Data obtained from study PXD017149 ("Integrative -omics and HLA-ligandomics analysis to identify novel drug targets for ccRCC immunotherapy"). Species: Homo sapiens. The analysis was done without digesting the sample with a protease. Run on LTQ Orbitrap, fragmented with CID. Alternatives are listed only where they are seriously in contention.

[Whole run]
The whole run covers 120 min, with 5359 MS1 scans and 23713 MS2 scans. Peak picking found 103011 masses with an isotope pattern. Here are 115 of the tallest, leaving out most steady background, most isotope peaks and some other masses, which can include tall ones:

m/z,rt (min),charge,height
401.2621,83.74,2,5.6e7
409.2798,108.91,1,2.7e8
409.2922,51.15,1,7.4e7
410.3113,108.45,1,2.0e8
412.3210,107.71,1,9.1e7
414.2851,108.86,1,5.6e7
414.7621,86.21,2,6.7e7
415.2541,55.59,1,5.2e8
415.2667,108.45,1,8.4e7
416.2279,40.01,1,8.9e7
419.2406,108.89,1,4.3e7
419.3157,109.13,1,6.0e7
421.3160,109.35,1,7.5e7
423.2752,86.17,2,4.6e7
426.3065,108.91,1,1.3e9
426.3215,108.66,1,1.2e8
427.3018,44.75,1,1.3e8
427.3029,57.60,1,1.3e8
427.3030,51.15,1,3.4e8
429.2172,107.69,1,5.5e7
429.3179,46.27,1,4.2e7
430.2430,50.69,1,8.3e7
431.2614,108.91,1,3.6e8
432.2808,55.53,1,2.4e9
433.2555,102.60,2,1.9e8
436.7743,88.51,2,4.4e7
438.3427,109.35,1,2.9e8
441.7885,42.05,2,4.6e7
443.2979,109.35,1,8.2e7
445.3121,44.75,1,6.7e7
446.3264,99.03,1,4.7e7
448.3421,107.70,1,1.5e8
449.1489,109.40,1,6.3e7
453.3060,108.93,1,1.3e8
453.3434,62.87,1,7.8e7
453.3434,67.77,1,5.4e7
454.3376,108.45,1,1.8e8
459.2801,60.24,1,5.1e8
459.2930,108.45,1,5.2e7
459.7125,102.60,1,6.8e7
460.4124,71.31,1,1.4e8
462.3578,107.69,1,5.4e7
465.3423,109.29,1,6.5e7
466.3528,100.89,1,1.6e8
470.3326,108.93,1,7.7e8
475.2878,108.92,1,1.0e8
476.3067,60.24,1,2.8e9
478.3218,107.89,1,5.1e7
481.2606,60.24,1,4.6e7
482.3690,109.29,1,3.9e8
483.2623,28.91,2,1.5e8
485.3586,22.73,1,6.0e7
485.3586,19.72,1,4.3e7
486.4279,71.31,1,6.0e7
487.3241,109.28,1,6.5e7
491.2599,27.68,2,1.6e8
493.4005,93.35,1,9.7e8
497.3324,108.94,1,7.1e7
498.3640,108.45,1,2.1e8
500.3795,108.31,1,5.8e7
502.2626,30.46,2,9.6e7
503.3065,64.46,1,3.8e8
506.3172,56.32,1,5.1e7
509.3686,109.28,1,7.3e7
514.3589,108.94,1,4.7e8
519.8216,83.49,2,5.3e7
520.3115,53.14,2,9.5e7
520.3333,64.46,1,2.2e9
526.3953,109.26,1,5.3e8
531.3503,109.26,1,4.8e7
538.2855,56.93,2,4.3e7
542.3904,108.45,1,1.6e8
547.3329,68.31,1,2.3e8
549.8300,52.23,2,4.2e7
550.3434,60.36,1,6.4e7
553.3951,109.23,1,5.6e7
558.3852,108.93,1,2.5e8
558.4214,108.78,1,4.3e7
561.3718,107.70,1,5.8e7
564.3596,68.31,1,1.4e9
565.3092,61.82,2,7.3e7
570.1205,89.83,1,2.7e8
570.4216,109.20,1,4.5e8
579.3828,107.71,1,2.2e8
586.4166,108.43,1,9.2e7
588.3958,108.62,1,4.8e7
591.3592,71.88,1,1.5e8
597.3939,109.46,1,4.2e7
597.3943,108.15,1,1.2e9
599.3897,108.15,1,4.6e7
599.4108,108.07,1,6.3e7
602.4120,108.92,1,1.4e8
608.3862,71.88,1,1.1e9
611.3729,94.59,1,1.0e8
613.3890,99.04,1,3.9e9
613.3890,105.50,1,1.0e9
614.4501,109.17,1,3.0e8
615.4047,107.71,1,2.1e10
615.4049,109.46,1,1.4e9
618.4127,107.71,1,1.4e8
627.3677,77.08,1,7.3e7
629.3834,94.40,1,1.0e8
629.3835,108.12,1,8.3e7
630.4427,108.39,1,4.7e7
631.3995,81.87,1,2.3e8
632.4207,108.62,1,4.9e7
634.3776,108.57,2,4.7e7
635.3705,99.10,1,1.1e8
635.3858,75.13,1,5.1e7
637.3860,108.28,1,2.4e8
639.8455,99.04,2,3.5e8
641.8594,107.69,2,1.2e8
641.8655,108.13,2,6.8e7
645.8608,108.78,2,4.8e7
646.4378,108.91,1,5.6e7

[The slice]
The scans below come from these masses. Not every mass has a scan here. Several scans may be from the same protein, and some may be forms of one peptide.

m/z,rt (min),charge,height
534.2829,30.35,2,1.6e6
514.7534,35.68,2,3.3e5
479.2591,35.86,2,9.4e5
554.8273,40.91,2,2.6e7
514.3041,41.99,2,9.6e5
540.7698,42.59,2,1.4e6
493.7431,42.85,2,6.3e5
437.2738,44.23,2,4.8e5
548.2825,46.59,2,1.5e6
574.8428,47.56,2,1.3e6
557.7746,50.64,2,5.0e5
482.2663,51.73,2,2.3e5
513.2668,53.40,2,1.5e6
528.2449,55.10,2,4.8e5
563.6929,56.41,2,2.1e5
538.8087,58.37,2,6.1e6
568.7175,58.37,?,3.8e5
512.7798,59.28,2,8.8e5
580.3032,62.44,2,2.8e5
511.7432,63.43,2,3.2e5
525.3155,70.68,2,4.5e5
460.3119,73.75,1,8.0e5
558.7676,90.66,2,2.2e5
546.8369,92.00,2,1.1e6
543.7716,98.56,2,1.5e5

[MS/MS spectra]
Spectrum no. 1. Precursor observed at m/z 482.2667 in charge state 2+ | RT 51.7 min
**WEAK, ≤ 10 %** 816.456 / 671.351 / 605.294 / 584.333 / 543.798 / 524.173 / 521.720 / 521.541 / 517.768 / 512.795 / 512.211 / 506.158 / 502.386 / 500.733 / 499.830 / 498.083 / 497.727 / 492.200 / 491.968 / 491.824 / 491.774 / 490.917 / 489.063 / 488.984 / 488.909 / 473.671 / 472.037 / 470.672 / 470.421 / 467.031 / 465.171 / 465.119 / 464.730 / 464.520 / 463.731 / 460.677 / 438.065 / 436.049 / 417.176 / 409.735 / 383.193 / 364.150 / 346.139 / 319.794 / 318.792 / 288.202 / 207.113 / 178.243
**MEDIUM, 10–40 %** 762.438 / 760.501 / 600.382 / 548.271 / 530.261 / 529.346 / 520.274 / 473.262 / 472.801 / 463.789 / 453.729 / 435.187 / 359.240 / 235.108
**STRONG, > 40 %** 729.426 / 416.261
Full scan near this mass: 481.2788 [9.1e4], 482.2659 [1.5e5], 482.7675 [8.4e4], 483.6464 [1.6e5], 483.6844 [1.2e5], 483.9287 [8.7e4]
Proposed peptide: FSEAIGALR (0.99)
Source protein: EH domain-containing protein 2 (EHD2, Q9NZN4)
Assigned peaks: 207.11 [a2]; 235.11 [b2]; 288.20 [y2]; 346.14 [b3-H2O]; 359.24 [y3]; 364.15 [b3]; 416.26 [y4]; 417.18 [b4-H2O]; 435.19 [b4]; 473.26 [precursor-H2O++]; 520.27 [a5]; 529.35 [y5]; 530.26 [b5-H2O]; 548.27 [b5]; 600.38 [y6]; 605.29 [b6]; 729.43 [y7]; 816.46 [y8]

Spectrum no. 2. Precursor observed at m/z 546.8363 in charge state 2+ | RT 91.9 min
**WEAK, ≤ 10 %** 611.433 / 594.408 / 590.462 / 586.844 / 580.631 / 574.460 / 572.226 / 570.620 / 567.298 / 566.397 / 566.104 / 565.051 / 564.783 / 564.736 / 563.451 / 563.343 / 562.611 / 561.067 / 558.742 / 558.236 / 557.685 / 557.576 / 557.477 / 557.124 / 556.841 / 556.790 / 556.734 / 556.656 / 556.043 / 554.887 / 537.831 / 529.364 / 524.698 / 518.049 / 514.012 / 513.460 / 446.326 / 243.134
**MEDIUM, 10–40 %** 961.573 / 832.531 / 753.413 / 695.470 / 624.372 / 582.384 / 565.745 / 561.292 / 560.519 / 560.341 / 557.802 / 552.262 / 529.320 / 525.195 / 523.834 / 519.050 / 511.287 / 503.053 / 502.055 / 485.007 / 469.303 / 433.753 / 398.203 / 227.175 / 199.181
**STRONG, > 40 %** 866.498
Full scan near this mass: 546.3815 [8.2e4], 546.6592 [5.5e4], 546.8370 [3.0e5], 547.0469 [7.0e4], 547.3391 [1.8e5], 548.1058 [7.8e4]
Proposed peptide: LLLEILHEI (0.99)
Source protein: ERO1-like protein alpha (ERO1A, Q96HE7)
Assigned peaks: 199.18 [a2]; 227.18 [b2]; 243.13 [y2-H2O]; 398.20 [y3]; 433.75 [y7++]; 469.30 [b4]; 511.29 [y4]; 537.83 [precursor-H2O++]; 582.38 [b5]; 624.37 [y5]; 695.47 [b6]; 753.41 [y6]; 832.53 [b7]; 866.50 [y7]; 961.57 [b8]

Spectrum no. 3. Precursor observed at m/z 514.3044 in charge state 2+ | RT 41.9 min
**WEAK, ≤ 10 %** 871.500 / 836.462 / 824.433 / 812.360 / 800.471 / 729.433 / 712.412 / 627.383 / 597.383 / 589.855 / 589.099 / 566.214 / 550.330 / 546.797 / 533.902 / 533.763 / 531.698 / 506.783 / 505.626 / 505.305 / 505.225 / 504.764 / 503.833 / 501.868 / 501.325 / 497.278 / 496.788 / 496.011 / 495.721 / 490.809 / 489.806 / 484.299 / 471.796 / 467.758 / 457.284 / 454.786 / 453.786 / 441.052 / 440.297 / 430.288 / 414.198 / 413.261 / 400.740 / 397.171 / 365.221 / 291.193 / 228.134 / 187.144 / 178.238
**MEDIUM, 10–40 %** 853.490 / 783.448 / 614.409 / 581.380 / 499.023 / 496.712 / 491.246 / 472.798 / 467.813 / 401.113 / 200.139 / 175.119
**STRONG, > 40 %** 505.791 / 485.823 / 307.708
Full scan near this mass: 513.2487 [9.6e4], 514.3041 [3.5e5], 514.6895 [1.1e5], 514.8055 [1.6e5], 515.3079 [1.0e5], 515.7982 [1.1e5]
Proposed peptide: NIADLAVRR (0.99)
Source protein: Contactin-associated protein 1 (CNTNAP1, P78357)
Assigned peaks: 175.12 [y1]; 200.14 [a2]; 228.13 [b2]; 307.71 [y5++]; 365.22 [y6++]; 397.17 [b4-NH3]; 400.74 [y7++]; 413.26 [y3-NH3]; 414.20 [b4]; 430.29 [y3]; 440.30 [LAVR internal]; 457.28 [y8++]; 484.30 [y4-NH3]; 501.33 [y4]; 505.79 [precursor-NH3++]; 597.38 [y5-NH3]; 614.41 [y5]; 712.41 [y6-NH3]; 729.43 [y6]; 783.45 [y7-NH3]; 800.47 [y7]; 836.46 [b8-NH3]; 853.49 [b8]

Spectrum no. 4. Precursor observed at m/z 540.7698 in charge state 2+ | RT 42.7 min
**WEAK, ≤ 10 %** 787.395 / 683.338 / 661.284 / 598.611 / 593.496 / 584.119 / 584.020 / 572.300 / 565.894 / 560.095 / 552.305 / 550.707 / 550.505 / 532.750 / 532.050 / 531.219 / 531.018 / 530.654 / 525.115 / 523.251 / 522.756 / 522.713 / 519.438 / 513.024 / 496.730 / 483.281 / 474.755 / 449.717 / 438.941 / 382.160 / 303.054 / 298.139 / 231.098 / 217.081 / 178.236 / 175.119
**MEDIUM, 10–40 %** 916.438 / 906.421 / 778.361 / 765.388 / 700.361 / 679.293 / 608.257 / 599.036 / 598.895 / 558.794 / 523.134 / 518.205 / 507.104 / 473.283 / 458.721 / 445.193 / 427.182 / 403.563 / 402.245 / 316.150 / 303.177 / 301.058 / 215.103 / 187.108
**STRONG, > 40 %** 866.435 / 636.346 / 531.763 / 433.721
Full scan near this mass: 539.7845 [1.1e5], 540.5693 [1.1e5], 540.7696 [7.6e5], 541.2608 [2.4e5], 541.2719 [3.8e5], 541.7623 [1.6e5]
Proposed peptide: DVTEYAVQR (0.99)
Source protein: TRIO and F-actin-binding protein (TRIOBP, Q9H2D6)
Assigned peaks: 175.12 [y1]; 187.11 [a2]; 215.10 [b2]; 231.10 [TE internal]; 298.14 [b3-H2O]; 303.18 [y2]; 316.15 [b3]; 402.25 [y3]; 427.18 [b4-H2O]; 433.72 [y7++]; 445.19 [b4]; 473.28 [y4]; 531.76 [precursor-H2O++]; 608.26 [b5]; 636.35 [y5]; 661.28 [b6-H2O]; 679.29 [b6]; 765.39 [y6]; 778.36 [b7]; 866.44 [y7]; 906.42 [b8]

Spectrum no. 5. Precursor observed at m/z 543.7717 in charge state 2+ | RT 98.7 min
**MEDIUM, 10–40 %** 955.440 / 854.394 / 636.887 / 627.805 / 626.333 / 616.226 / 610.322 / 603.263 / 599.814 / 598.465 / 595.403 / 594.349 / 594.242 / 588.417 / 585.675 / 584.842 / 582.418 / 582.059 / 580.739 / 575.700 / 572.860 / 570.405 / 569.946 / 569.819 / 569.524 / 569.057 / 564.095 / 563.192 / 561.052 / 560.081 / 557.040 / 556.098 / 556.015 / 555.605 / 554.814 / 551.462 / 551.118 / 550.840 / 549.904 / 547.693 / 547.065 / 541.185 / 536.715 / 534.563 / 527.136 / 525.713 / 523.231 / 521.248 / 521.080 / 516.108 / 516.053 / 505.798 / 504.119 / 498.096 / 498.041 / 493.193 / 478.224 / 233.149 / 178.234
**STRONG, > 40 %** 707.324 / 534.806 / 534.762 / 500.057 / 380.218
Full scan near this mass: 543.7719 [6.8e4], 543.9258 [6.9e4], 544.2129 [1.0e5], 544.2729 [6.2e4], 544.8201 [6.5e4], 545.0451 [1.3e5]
Proposed peptide: TEDFTLFTL (0.98)
Source protein: Cleavage and polyadenylation specificity factor subunit 2 (CPSF2, Q9P2I0)
Assigned peaks: 233.15 [y2]; 380.22 [y3]; 493.19 [b4]; 534.76 [precursor-H2O++]; 594.24 [b5]; 594.35 [y5]; 707.32 [b6]; 854.39 [b7]; 955.44 [b8]

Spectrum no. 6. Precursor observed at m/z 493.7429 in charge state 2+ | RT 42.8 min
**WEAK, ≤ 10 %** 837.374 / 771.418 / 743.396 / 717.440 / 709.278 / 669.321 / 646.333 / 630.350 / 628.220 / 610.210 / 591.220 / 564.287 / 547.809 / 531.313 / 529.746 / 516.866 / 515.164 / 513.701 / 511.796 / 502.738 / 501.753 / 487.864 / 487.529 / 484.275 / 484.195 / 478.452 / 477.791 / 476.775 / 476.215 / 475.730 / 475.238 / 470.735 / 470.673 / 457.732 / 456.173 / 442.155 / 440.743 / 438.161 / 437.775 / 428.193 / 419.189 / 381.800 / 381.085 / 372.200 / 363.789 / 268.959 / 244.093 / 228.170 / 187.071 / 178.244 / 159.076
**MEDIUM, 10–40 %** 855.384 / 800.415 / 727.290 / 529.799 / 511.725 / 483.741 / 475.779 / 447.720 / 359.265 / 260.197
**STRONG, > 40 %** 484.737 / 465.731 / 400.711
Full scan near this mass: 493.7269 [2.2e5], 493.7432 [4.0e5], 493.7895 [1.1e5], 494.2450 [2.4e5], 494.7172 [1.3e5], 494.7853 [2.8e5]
Proposed peptide: GEGPDGDVKL (0.99)
Source protein: Neuroblast differentiation-associated protein AHNAK (AHNAK, Q09666)
Assigned peaks: 159.08 [a2]; 187.07 [b2]; 228.17 [VK internal]; 244.09 [b3]; 260.20 [y2]; 359.27 [y3]; 372.20 [y7++]; 400.71 [y8++]; 419.19 [b9-H2O++]; 428.19 [b9++]; 438.16 [b5-H2O]; 456.17 [b5]; 484.74 [precursor-H2O++]; 531.31 [y5]; 610.21 [b7-H2O]; 628.22 [b7]; 709.28 [b8-H2O]; 727.29 [b8]; 743.40 [y7]; 800.42 [y8]; 837.37 [b9-H2O]; 855.38 [b9]

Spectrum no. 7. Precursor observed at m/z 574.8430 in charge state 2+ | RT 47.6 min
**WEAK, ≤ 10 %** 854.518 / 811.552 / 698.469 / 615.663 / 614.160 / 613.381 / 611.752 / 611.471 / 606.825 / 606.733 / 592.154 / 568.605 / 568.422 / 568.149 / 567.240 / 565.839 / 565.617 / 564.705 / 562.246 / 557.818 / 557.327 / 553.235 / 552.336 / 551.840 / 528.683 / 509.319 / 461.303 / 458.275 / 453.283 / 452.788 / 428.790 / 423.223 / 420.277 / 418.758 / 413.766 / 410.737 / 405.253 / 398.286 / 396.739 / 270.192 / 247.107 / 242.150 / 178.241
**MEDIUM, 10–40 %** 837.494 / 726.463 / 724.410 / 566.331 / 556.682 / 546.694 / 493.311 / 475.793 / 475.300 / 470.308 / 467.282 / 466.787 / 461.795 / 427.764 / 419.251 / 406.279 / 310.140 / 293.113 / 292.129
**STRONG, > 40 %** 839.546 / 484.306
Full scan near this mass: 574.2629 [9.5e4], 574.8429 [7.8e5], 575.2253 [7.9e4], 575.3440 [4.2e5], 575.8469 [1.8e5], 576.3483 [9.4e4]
Proposed peptide: RLKTNILQY (0.99)
Source protein: Retinoblastoma-associated protein (RB1, P06400)
Assigned peaks: 242.15 [LQ internal]; 270.19 [b2]; 292.13 [y2-H2O]; 293.11 [y2-NH3]; 310.14 [y2]; 398.29 [b3]; 420.28 [b7++]; 423.22 [y3]; 475.30 [b8-H2O++]; 475.79 [b8-NH3++]; 484.31 [b8++]; 565.84 [precursor-H2O++]; 566.33 [precursor-NH3++]; 613.38 [b5]; 698.47 [a6]; 726.46 [b6]; 811.55 [a7]; 839.55 [b7]

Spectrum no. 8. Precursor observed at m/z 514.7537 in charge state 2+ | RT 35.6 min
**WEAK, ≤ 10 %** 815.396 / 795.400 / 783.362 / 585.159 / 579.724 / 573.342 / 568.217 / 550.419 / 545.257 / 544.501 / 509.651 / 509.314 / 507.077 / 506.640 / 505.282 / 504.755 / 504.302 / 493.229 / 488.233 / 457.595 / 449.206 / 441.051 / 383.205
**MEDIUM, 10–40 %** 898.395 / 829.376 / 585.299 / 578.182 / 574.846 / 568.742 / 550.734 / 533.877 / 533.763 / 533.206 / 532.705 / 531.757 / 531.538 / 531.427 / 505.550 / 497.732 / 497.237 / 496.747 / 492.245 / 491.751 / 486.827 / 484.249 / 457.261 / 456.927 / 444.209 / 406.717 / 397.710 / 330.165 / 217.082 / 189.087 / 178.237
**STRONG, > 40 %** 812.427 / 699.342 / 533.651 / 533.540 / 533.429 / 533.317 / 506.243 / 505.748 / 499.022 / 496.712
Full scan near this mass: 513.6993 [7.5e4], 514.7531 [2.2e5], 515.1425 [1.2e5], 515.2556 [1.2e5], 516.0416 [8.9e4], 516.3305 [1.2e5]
Proposed peptide: SEINTTHNL (0.99)
Source protein: Protein prune homolog 2 (PRUNE2, Q8WUY3)
Assigned peaks: 189.09 [a2]; 217.08 [b2]; 330.17 [b3]; 383.21 [y3]; 397.71 [y7-H2O++]; 406.72 [y7++]; 444.21 [b4]; 449.21 [b8++]; 484.25 [y4]; 505.75 [precursor-H2O++]; 506.24 [precursor-NH3++]; 545.26 [b5]; 585.30 [y5]; 699.34 [y6]; 783.36 [b7]; 795.40 [y7-NH3]; 812.43 [y7]

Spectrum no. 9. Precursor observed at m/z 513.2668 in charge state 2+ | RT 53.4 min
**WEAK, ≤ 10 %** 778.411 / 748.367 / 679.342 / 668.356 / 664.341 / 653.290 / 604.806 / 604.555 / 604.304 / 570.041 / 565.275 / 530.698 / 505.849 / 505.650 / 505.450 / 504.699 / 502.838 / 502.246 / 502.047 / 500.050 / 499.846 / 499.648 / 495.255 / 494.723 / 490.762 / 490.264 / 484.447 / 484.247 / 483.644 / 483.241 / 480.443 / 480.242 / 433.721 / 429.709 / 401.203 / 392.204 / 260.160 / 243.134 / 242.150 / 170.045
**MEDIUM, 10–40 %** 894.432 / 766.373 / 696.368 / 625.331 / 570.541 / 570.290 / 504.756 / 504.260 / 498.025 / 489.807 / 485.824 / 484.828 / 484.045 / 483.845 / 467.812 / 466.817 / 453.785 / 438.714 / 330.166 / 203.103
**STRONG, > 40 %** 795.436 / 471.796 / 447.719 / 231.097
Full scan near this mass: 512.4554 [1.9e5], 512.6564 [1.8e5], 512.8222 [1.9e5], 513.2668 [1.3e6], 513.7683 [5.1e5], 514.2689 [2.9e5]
Proposed peptide: TEVADHIQL (0.99)
Source protein: E3 ubiquitin-protein ligase TRIM23 (TRIM23, P36406)
Assigned peaks: 203.10 [a2]; 231.10 [b2]; 242.15 [y2-H2O]; 243.13 [y2-NH3]; 260.16 [y2]; 330.17 [b3]; 401.20 [b4]; 438.71 [b8-H2O++]; 447.72 [b8++]; 504.26 [precursor-H2O++]; 504.76 [precursor-NH3++]; 625.33 [y5]; 653.29 [b6]; 679.34 [y6-NH3]; 696.37 [y6]; 748.37 [b7-H2O]; 766.37 [b7]; 778.41 [y7-NH3]; 795.44 [y7]; 894.43 [b8]

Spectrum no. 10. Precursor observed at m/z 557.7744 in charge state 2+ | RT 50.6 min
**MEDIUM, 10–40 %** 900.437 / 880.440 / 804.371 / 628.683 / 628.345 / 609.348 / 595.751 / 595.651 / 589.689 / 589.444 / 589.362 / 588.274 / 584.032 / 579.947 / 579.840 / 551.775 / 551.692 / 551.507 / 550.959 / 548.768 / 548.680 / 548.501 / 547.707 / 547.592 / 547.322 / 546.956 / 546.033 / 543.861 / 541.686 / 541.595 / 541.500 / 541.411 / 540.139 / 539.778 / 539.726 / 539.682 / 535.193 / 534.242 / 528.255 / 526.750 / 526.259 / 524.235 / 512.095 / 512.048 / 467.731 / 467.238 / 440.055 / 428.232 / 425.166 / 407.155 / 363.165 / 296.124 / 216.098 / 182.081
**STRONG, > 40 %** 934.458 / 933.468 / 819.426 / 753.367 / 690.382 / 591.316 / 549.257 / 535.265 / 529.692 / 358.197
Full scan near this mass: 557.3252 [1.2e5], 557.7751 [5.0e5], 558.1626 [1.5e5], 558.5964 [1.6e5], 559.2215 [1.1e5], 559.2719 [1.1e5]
Proposed peptide: FSKDIVENY (0.99)
Source protein: Transcription intermediary factor 1-beta (TRIM28, Q13263)
Assigned peaks: 182.08 [y1]; 296.12 [y2]; 407.16 [y3-H2O]; 425.17 [y3]; 467.24 [b8++]; 524.24 [y4]; 548.77 [precursor-H2O++]; 549.26 [precursor-NH3++]; 591.32 [b5]; 690.38 [b6]; 819.43 [b7]; 880.44 [y7]; 933.47 [b8]

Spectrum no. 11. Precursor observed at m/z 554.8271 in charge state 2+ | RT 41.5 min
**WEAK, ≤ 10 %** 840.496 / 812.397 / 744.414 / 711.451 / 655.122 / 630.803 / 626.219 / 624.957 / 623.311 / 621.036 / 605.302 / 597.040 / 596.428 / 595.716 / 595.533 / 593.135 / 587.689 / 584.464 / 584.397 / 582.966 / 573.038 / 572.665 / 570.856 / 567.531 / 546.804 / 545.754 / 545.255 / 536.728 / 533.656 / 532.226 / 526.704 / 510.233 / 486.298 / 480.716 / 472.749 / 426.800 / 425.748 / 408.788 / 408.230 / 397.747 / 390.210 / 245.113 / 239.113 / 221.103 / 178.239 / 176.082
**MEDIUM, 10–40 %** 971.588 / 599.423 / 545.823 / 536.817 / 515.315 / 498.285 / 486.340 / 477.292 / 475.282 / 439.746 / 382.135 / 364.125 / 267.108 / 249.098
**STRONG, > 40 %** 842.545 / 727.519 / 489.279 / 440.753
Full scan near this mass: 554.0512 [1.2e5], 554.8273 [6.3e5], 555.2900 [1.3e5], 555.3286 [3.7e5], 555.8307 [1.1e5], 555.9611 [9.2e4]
Proposed peptide: HEDKIRVVL (0.99)
Source protein: EH domain-containing protein 2 (EHD2, Q9NZN4) (or a close relative)
Assigned peaks: 239.11 [a2]; 249.10 [b2-H2O]; 267.11 [b2]; 364.13 [b3-H2O]; 382.14 [b3]; 390.21 [b6++]; 439.75 [b7++]; 477.29 [y8-H2O++]; 486.30 [y8++]; 486.34 [y4]; 489.28 [b8++]; 510.23 [b4]; 545.82 [precursor-H2O++]; 599.42 [y5]; 605.30 [b5-H2O]; 623.31 [b5]; 727.52 [y6]; 842.55 [y7]; 971.59 [y8]

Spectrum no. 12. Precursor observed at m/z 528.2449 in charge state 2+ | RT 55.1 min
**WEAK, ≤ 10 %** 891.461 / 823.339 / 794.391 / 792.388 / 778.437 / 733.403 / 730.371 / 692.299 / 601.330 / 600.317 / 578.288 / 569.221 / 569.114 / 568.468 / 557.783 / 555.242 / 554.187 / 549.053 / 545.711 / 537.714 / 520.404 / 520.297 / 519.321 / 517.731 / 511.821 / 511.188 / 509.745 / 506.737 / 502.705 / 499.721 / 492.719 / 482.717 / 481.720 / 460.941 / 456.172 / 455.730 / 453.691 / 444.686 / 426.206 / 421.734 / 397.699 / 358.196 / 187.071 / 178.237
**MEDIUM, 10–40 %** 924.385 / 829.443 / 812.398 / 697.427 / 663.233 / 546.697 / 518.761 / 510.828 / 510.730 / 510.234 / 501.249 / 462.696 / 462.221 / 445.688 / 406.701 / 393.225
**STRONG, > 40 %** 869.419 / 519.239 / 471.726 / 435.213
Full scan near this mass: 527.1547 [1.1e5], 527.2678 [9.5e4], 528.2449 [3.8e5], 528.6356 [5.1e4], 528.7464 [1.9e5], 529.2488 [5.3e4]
Proposed peptide: GEGPDVHMTL (0.99)
Source protein: Neuroblast differentiation-associated protein AHNAK (AHNAK, Q09666)
Assigned peaks: 187.07 [b2]; 397.70 [y7-H2O++]; 406.70 [y7++]; 426.21 [y8-H2O++]; 435.21 [y8++]; 453.69 [b9-H2O++]; 456.17 [b5]; 462.70 [b9++]; 501.25 [y4]; 519.24 [precursor-H2O++]; 555.24 [b6]; 600.32 [y5]; 692.30 [b7]; 794.39 [y7-H2O]; 812.40 [y7]; 823.34 [b8]; 869.42 [y8]; 924.39 [b9]

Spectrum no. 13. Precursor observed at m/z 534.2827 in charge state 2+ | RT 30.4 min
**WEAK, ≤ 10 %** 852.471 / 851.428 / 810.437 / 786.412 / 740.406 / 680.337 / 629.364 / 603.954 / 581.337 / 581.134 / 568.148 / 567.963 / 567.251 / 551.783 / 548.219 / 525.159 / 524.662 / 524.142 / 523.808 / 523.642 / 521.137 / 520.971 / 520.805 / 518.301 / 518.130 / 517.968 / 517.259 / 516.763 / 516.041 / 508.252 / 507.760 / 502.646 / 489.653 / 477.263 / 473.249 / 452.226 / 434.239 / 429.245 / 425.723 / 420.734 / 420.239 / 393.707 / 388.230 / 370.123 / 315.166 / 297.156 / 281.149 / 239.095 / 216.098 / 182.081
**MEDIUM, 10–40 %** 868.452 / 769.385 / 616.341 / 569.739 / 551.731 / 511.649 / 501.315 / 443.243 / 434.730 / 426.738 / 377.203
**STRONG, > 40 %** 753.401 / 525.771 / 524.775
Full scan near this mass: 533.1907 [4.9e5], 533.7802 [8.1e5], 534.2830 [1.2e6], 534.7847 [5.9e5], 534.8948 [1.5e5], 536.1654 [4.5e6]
Proposed peptide: NTVHDIVNR (0.99)
Source protein: Cleavage and polyadenylation specificity factor subunit 3 (CPSF3, Q9UKF6)
Assigned peaks: 216.10 [b2]; 297.16 [b3-H2O]; 315.17 [b3]; 377.20 [y6++]; 388.23 [y3]; 426.74 [y7++]; 452.23 [b4]; 477.26 [y8++]; 501.32 [y4]; 525.77 [precursor-NH3++]; 567.25 [b5]; 616.34 [y5]; 680.34 [b6]; 753.40 [y6]; 852.47 [y7]

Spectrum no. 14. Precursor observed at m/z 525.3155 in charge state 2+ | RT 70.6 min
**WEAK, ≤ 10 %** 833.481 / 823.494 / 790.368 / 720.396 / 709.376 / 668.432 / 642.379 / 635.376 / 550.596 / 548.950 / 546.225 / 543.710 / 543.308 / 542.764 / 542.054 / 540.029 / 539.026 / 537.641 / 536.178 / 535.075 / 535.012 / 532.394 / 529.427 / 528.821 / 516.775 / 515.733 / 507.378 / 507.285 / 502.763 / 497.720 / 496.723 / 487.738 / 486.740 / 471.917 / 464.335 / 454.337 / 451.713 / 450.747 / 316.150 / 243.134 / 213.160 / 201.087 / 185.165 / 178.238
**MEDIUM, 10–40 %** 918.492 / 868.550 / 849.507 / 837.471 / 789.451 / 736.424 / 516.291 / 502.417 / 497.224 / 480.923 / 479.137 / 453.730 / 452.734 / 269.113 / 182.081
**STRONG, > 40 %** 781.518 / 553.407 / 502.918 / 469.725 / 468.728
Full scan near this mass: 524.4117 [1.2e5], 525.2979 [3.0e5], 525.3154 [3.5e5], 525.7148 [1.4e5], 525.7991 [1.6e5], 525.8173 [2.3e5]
Proposed peptide: VLKLVDISY (0.99)
Source protein: Eukaryotic peptide chain release factor subunit 1 (ETF1, P62495)
Assigned peaks: 182.08 [y1]; 185.17 [a2]; 213.16 [b2]; 269.11 [y2]; 316.15 [DIS internal]; 454.34 [b4]; 497.22 [y4]; 553.41 [b5]; 668.43 [b6]; 709.38 [y6]; 781.52 [b7]; 837.47 [y7]; 868.55 [b8]
Apparently also in the isolation window: AELTKVFEI, charge 2, m/z 525.30; its peaks: 201.09 [b2]; 507.29 [y4]; 635.38 [y5]; 642.38 [b6]; 736.42 [y6]; 789.45 [b7]; 849.51 [y7]; 918.49 [b8]

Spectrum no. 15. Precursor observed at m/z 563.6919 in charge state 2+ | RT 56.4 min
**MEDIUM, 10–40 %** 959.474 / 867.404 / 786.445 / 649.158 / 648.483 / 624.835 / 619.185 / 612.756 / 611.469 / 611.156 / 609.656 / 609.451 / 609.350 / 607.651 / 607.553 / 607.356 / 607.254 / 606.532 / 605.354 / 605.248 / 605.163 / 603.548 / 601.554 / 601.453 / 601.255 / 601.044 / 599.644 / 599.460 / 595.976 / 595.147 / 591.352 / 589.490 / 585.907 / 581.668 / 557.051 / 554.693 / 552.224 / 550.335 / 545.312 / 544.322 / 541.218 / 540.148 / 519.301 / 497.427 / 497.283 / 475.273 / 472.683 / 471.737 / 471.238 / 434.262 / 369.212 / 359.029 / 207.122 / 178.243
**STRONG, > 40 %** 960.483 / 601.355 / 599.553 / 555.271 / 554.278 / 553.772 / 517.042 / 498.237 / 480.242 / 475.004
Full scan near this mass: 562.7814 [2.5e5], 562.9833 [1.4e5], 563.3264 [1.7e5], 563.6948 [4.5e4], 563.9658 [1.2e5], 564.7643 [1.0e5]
Proposed peptide: unidentified

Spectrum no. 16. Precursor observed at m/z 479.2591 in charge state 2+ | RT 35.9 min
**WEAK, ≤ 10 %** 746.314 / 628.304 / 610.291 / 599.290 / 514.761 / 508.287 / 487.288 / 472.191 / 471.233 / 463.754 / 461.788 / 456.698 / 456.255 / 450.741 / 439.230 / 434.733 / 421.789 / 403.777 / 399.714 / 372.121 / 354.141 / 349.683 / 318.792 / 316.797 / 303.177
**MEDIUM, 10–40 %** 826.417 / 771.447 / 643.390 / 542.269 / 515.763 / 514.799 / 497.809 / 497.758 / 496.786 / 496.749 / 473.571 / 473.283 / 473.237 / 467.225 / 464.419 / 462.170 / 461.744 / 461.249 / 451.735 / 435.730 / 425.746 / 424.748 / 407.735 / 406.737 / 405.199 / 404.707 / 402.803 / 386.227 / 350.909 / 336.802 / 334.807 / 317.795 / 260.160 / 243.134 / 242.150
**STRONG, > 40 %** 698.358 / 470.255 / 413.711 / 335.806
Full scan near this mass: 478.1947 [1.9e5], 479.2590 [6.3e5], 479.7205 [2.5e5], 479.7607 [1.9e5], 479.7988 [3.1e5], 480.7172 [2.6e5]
Proposed peptide: GEQGLIGQR (0.85)
Source protein: Collagen alpha-1(XXVII) chain (COL27A1, Q8IZC6)
Assigned peaks: 303.18 [y2]; 354.14 [b4-H2O]; 386.23 [y7++]; 456.26 [y4-NH3]; 467.23 [b5-H2O]; 470.26 [precursor-H2O++]; 473.28 [y4]; 643.39 [y6]; 771.45 [y7]
Apparently also in the isolation window: GAEGRVQGAL, charge 2, m/z 479.26; its peaks: 260.16 [y3]; 471.23 [b5]; 487.29 [y5]; 698.36 [b7]; 826.42 [b9]

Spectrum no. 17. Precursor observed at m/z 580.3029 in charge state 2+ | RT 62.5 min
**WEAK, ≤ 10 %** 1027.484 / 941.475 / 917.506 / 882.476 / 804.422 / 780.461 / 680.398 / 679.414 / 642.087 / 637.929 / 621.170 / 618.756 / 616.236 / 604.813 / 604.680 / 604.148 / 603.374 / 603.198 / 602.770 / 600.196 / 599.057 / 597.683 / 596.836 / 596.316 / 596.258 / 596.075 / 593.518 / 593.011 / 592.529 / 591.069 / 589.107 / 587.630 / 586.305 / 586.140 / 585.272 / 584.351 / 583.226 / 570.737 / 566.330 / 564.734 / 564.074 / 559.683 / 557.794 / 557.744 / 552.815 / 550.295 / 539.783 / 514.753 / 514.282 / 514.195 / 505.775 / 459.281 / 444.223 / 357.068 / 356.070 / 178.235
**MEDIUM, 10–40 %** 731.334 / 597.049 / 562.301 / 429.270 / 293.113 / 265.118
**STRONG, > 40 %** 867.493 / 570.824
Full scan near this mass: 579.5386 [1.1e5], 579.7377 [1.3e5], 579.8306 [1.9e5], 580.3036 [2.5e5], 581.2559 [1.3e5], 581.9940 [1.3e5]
Proposed peptide: YESTIHPLSL (0.99)
Source protein: Adhesion G protein-coupled receptor F5 (ADGRF5, Q8IZF2)
Assigned peaks: 265.12 [a2]; 293.11 [b2]; 429.27 [y4]; 514.75 [b9++]; 566.33 [y5]; 679.41 [y6]; 731.33 [b6]; 780.46 [y7]; 867.49 [y8]; 941.48 [b8]

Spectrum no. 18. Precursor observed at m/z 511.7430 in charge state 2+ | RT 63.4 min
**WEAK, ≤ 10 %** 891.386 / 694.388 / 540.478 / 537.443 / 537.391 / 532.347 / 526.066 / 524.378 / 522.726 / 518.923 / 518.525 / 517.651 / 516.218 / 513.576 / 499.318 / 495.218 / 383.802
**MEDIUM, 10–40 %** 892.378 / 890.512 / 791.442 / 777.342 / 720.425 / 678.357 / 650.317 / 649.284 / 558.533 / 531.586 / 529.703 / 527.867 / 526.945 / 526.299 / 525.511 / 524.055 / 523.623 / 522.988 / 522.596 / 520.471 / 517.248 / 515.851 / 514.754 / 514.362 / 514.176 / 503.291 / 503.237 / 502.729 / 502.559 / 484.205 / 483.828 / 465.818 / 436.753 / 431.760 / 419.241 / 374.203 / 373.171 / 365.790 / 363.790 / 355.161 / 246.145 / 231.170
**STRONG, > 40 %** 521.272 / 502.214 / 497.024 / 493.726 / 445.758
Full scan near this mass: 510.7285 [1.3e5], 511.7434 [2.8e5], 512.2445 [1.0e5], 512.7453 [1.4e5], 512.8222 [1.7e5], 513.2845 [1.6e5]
Proposed peptide: GESVEFQNL (0.99)
Source protein: DNA-directed RNA polymerase II subunit RPB1 (POLR2A, P24928)
Assigned peaks: 246.15 [y2]; 355.16 [b4-H2O]; 373.17 [b4]; 374.20 [y3]; 484.21 [b5-H2O]; 502.21 [b5]; 521.27 [y4]; 649.28 [b6]; 650.32 [y5]; 777.34 [b7]; 891.39 [b8]

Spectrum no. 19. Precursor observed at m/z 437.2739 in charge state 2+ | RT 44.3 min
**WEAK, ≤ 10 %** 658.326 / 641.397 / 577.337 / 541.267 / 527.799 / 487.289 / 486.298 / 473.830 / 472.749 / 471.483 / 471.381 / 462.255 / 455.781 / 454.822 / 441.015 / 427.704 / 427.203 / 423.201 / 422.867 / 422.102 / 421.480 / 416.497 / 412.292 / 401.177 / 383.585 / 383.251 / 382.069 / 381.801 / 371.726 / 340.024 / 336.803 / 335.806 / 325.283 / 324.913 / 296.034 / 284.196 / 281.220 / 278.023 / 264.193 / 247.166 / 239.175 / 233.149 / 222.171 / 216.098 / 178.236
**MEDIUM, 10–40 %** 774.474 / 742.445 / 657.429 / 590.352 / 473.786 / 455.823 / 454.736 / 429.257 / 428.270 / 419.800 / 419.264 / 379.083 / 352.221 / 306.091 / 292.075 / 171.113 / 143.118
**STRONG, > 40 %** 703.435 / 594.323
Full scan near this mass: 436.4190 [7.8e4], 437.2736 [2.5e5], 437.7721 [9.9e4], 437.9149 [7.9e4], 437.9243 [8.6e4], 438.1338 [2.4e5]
Proposed peptide: VAIKAGTTL (0.99)
Source protein: Transmembrane protein 41B (TMEM41B, Q5BJD5)
Assigned peaks: 143.12 [a2]; 171.11 [b2]; 233.15 [y2]; 284.20 [b3]; 352.22 [y7++]; 371.73 [b8++]; 412.29 [b4]; 428.27 [precursor-H2O++]; 462.26 [y5]; 590.35 [y6]; 641.40 [b7]; 703.44 [y7]; 742.45 [b8]; 774.47 [y8]

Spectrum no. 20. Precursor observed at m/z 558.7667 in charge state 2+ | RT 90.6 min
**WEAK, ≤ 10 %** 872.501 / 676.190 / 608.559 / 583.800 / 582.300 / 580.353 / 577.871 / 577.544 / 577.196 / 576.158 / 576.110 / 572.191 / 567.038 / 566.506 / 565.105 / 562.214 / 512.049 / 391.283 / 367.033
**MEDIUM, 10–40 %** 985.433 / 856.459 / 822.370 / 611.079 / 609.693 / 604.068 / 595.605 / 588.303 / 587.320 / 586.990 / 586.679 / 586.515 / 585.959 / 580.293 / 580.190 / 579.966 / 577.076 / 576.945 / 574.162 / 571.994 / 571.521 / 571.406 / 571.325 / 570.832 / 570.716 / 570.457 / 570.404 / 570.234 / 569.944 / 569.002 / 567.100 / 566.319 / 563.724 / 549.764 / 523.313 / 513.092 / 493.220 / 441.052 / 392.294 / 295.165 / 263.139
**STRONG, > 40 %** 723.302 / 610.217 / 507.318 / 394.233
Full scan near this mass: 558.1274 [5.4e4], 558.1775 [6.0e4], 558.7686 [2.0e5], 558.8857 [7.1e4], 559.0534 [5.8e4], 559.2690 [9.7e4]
Proposed peptide: AEDYMIVYL (0.95)
Source protein: Protein prune homolog 2 (PRUNE2, Q8WUY3) (or a close relative)
Assigned peaks: 295.17 [y2]; 394.23 [y3]; 507.32 [y4]; 549.76 [precursor-H2O++]; 610.22 [b5]; 723.30 [b6]; 822.37 [b7]; 985.43 [b8]

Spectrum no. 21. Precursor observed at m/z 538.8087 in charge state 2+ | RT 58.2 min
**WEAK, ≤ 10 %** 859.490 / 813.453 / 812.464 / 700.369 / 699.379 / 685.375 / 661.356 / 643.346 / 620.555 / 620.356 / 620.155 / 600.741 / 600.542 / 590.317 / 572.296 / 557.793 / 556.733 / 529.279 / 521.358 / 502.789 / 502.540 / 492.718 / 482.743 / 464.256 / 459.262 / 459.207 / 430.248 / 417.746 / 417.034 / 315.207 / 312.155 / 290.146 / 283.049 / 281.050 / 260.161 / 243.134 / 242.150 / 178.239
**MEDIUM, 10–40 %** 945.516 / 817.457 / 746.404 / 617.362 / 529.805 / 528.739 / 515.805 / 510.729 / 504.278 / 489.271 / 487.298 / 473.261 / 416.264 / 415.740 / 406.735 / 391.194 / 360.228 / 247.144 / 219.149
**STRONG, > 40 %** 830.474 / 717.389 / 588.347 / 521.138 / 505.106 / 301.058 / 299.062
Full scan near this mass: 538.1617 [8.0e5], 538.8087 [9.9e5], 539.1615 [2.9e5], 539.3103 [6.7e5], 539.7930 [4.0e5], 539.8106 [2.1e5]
Proposed peptide: FVIETARQL (0.99)
Source protein: Interferon regulatory factor 2-binding protein 2 (IRF2BP2, Q7Z5L9) (or a close relative)
Assigned peaks: 219.15 [a2]; 242.15 [y2-H2O]; 243.13 [y2-NH3]; 247.14 [b2]; 260.16 [y2]; 360.23 [b3]; 406.74 [y7-H2O++]; 415.74 [y7++]; 416.26 [y3]; 464.26 [b8-H2O++]; 473.26 [b8++]; 487.30 [y4]; 489.27 [b4]; 529.81 [precursor-H2O++]; 588.35 [y5]; 590.32 [b5]; 643.35 [b6-H2O]; 661.36 [b6]; 699.38 [y6-H2O]; 700.37 [y6-NH3]; 717.39 [y6]; 812.46 [y7-H2O]; 813.45 [y7-NH3]; 817.46 [b7]; 830.47 [y7]; 945.52 [b8]

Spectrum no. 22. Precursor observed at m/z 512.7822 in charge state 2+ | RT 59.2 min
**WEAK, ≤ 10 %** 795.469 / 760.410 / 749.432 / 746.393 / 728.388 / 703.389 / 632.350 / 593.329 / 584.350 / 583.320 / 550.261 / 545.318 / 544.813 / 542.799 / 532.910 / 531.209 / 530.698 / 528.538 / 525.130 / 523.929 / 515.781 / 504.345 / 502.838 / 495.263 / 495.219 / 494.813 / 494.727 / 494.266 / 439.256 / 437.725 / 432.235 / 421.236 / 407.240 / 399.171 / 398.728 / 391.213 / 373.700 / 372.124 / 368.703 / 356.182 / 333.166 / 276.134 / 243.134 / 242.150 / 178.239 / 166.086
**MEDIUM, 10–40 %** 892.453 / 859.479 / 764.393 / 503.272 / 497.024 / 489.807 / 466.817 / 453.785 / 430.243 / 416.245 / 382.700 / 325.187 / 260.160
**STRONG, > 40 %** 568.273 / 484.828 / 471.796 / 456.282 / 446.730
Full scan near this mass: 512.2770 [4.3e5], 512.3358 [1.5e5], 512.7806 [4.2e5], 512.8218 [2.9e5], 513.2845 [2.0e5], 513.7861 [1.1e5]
Proposed peptide: FQRISAGVF (0.90)
Source protein: UDP-glucuronosyltransferase 1A6 (UGT1A6, P19224)
Assigned peaks: 166.09 [y1]; 276.13 [b2]; 421.24 [b8-H2O++]; 430.24 [b8++]; 432.24 [b3]; 545.32 [b4]; 593.33 [y6]; 632.35 [b5]; 703.39 [b6]; 749.43 [y7]; 760.41 [b7]; 859.48 [b8]

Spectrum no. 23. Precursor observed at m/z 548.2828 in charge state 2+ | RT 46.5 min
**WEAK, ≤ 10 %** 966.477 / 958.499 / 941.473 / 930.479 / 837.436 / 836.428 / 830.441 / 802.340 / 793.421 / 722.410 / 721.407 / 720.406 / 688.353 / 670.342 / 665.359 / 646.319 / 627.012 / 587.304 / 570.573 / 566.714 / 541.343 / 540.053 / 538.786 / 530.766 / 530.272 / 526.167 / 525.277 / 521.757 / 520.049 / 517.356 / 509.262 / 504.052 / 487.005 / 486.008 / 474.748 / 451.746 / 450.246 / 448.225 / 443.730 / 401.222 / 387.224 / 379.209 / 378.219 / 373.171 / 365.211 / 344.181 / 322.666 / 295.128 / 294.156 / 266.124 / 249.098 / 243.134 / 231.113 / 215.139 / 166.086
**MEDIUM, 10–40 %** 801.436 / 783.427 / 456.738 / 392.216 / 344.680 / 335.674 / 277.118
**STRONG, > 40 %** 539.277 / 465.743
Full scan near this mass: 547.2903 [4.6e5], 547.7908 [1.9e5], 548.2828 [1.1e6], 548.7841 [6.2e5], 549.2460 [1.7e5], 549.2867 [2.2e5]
Proposed peptide: HQAIHTIEF (0.99)
Source protein: V-type proton ATPase 116 kDa subunit a 3 (TCIRG1, Q13488)
Assigned peaks: 166.09 [y1]; 215.14 [TI internal]; 243.13 [IE internal]; 249.10 [b2-NH3]; 266.12 [b2]; 277.12 [y2-H2O]; 294.16 [b5++]; 295.13 [y2]; 335.67 [b6-H2O++]; 344.18 [TIE internal]; 344.68 [b6++]; 392.22 [b7-H2O++]; 401.22 [b7++]; 450.25 [b4]; 456.74 [b8-H2O++]; 465.74 [b8++]; 509.26 [y4]; 539.28 [precursor-H2O++]; 587.30 [b5]; 646.32 [y5]; 670.34 [b6-H2O]; 688.35 [b6]; 783.43 [b7-H2O]; 801.44 [b7]; 830.44 [y7]; 930.48 [b8]; 941.47 [y8-NH3]; 958.50 [y8]

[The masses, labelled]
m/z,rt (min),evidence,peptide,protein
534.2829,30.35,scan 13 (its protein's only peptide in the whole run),NTVHDIVNR,CPSF3 (rests on one peptide)
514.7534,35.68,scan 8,SEINTTHNL,PRUNE2
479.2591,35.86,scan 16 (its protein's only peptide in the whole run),GEQGLIGQR,COL27A1 (rests on one peptide)
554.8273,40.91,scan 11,HEDKIRVVL,EHD2 (or a close relative)
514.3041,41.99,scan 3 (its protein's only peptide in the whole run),NIADLAVRR,CNTNAP1 (rests on one peptide)
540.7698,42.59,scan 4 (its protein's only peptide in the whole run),DVTEYAVQR,TRIOBP (rests on one peptide)
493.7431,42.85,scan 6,GEGPDGDVKL,AHNAK
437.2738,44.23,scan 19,VAIKAGTTL,TMEM41B
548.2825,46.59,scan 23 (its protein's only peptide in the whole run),HQAIHTIEF,TCIRG1 (rests on one peptide)
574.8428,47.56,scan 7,RLKTNILQY,RB1
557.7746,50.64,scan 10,FSKDIVENY,TRIM28
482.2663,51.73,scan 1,FSEAIGALR,EHD2
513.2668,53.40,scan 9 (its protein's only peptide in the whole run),TEVADHIQL,TRIM23 (rests on one peptide)
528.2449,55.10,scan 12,GEGPDVHMTL,AHNAK
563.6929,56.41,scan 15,unknown,-
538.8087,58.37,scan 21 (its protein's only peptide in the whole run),FVIETARQL,IRF2BP2 (or a close relative) (rests on one peptide)
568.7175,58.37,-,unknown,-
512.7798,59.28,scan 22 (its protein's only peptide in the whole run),FQRISAGVF,UGT1A6 (rests on one peptide)
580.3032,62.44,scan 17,YESTIHPLSL,ADGRF5
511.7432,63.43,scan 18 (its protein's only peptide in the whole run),GESVEFQNL,POLR2A (rests on one peptide)
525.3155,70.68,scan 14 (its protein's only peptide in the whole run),VLKLVDISY,ETF1 (rests on one peptide)
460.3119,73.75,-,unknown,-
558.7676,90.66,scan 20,AEDYMIVYL,PRUNE2 (or a close relative)
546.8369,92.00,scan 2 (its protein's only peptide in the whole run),LLLEILHEI,ERO1A (rests on one peptide)
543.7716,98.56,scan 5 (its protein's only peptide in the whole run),TEDFTLFTL,CPSF2 (rests on one peptide)

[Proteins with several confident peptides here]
- Scans 1 and 11: 2 peptides of EH domain-containing protein 2 (EHD2, Q9NZN4). These scans cover residues 200-208 and 210-218 of its 543 residues. 1 of the peptides could also come from a close relative.
- Scans 6 and 12: 2 peptides of Neuroblast differentiation-associated protein AHNAK (AHNAK, Q09666). These scans cover residues 643-652 and 2653-2662 of its 5890 residues.
- Scans 8 and 20: 2 peptides of Protein prune homolog 2 (PRUNE2, Q8WUY3). These scans cover residues 1042-1050 and 2955-2963 of its 3088 residues. 1 of the peptides could also come from a close relative.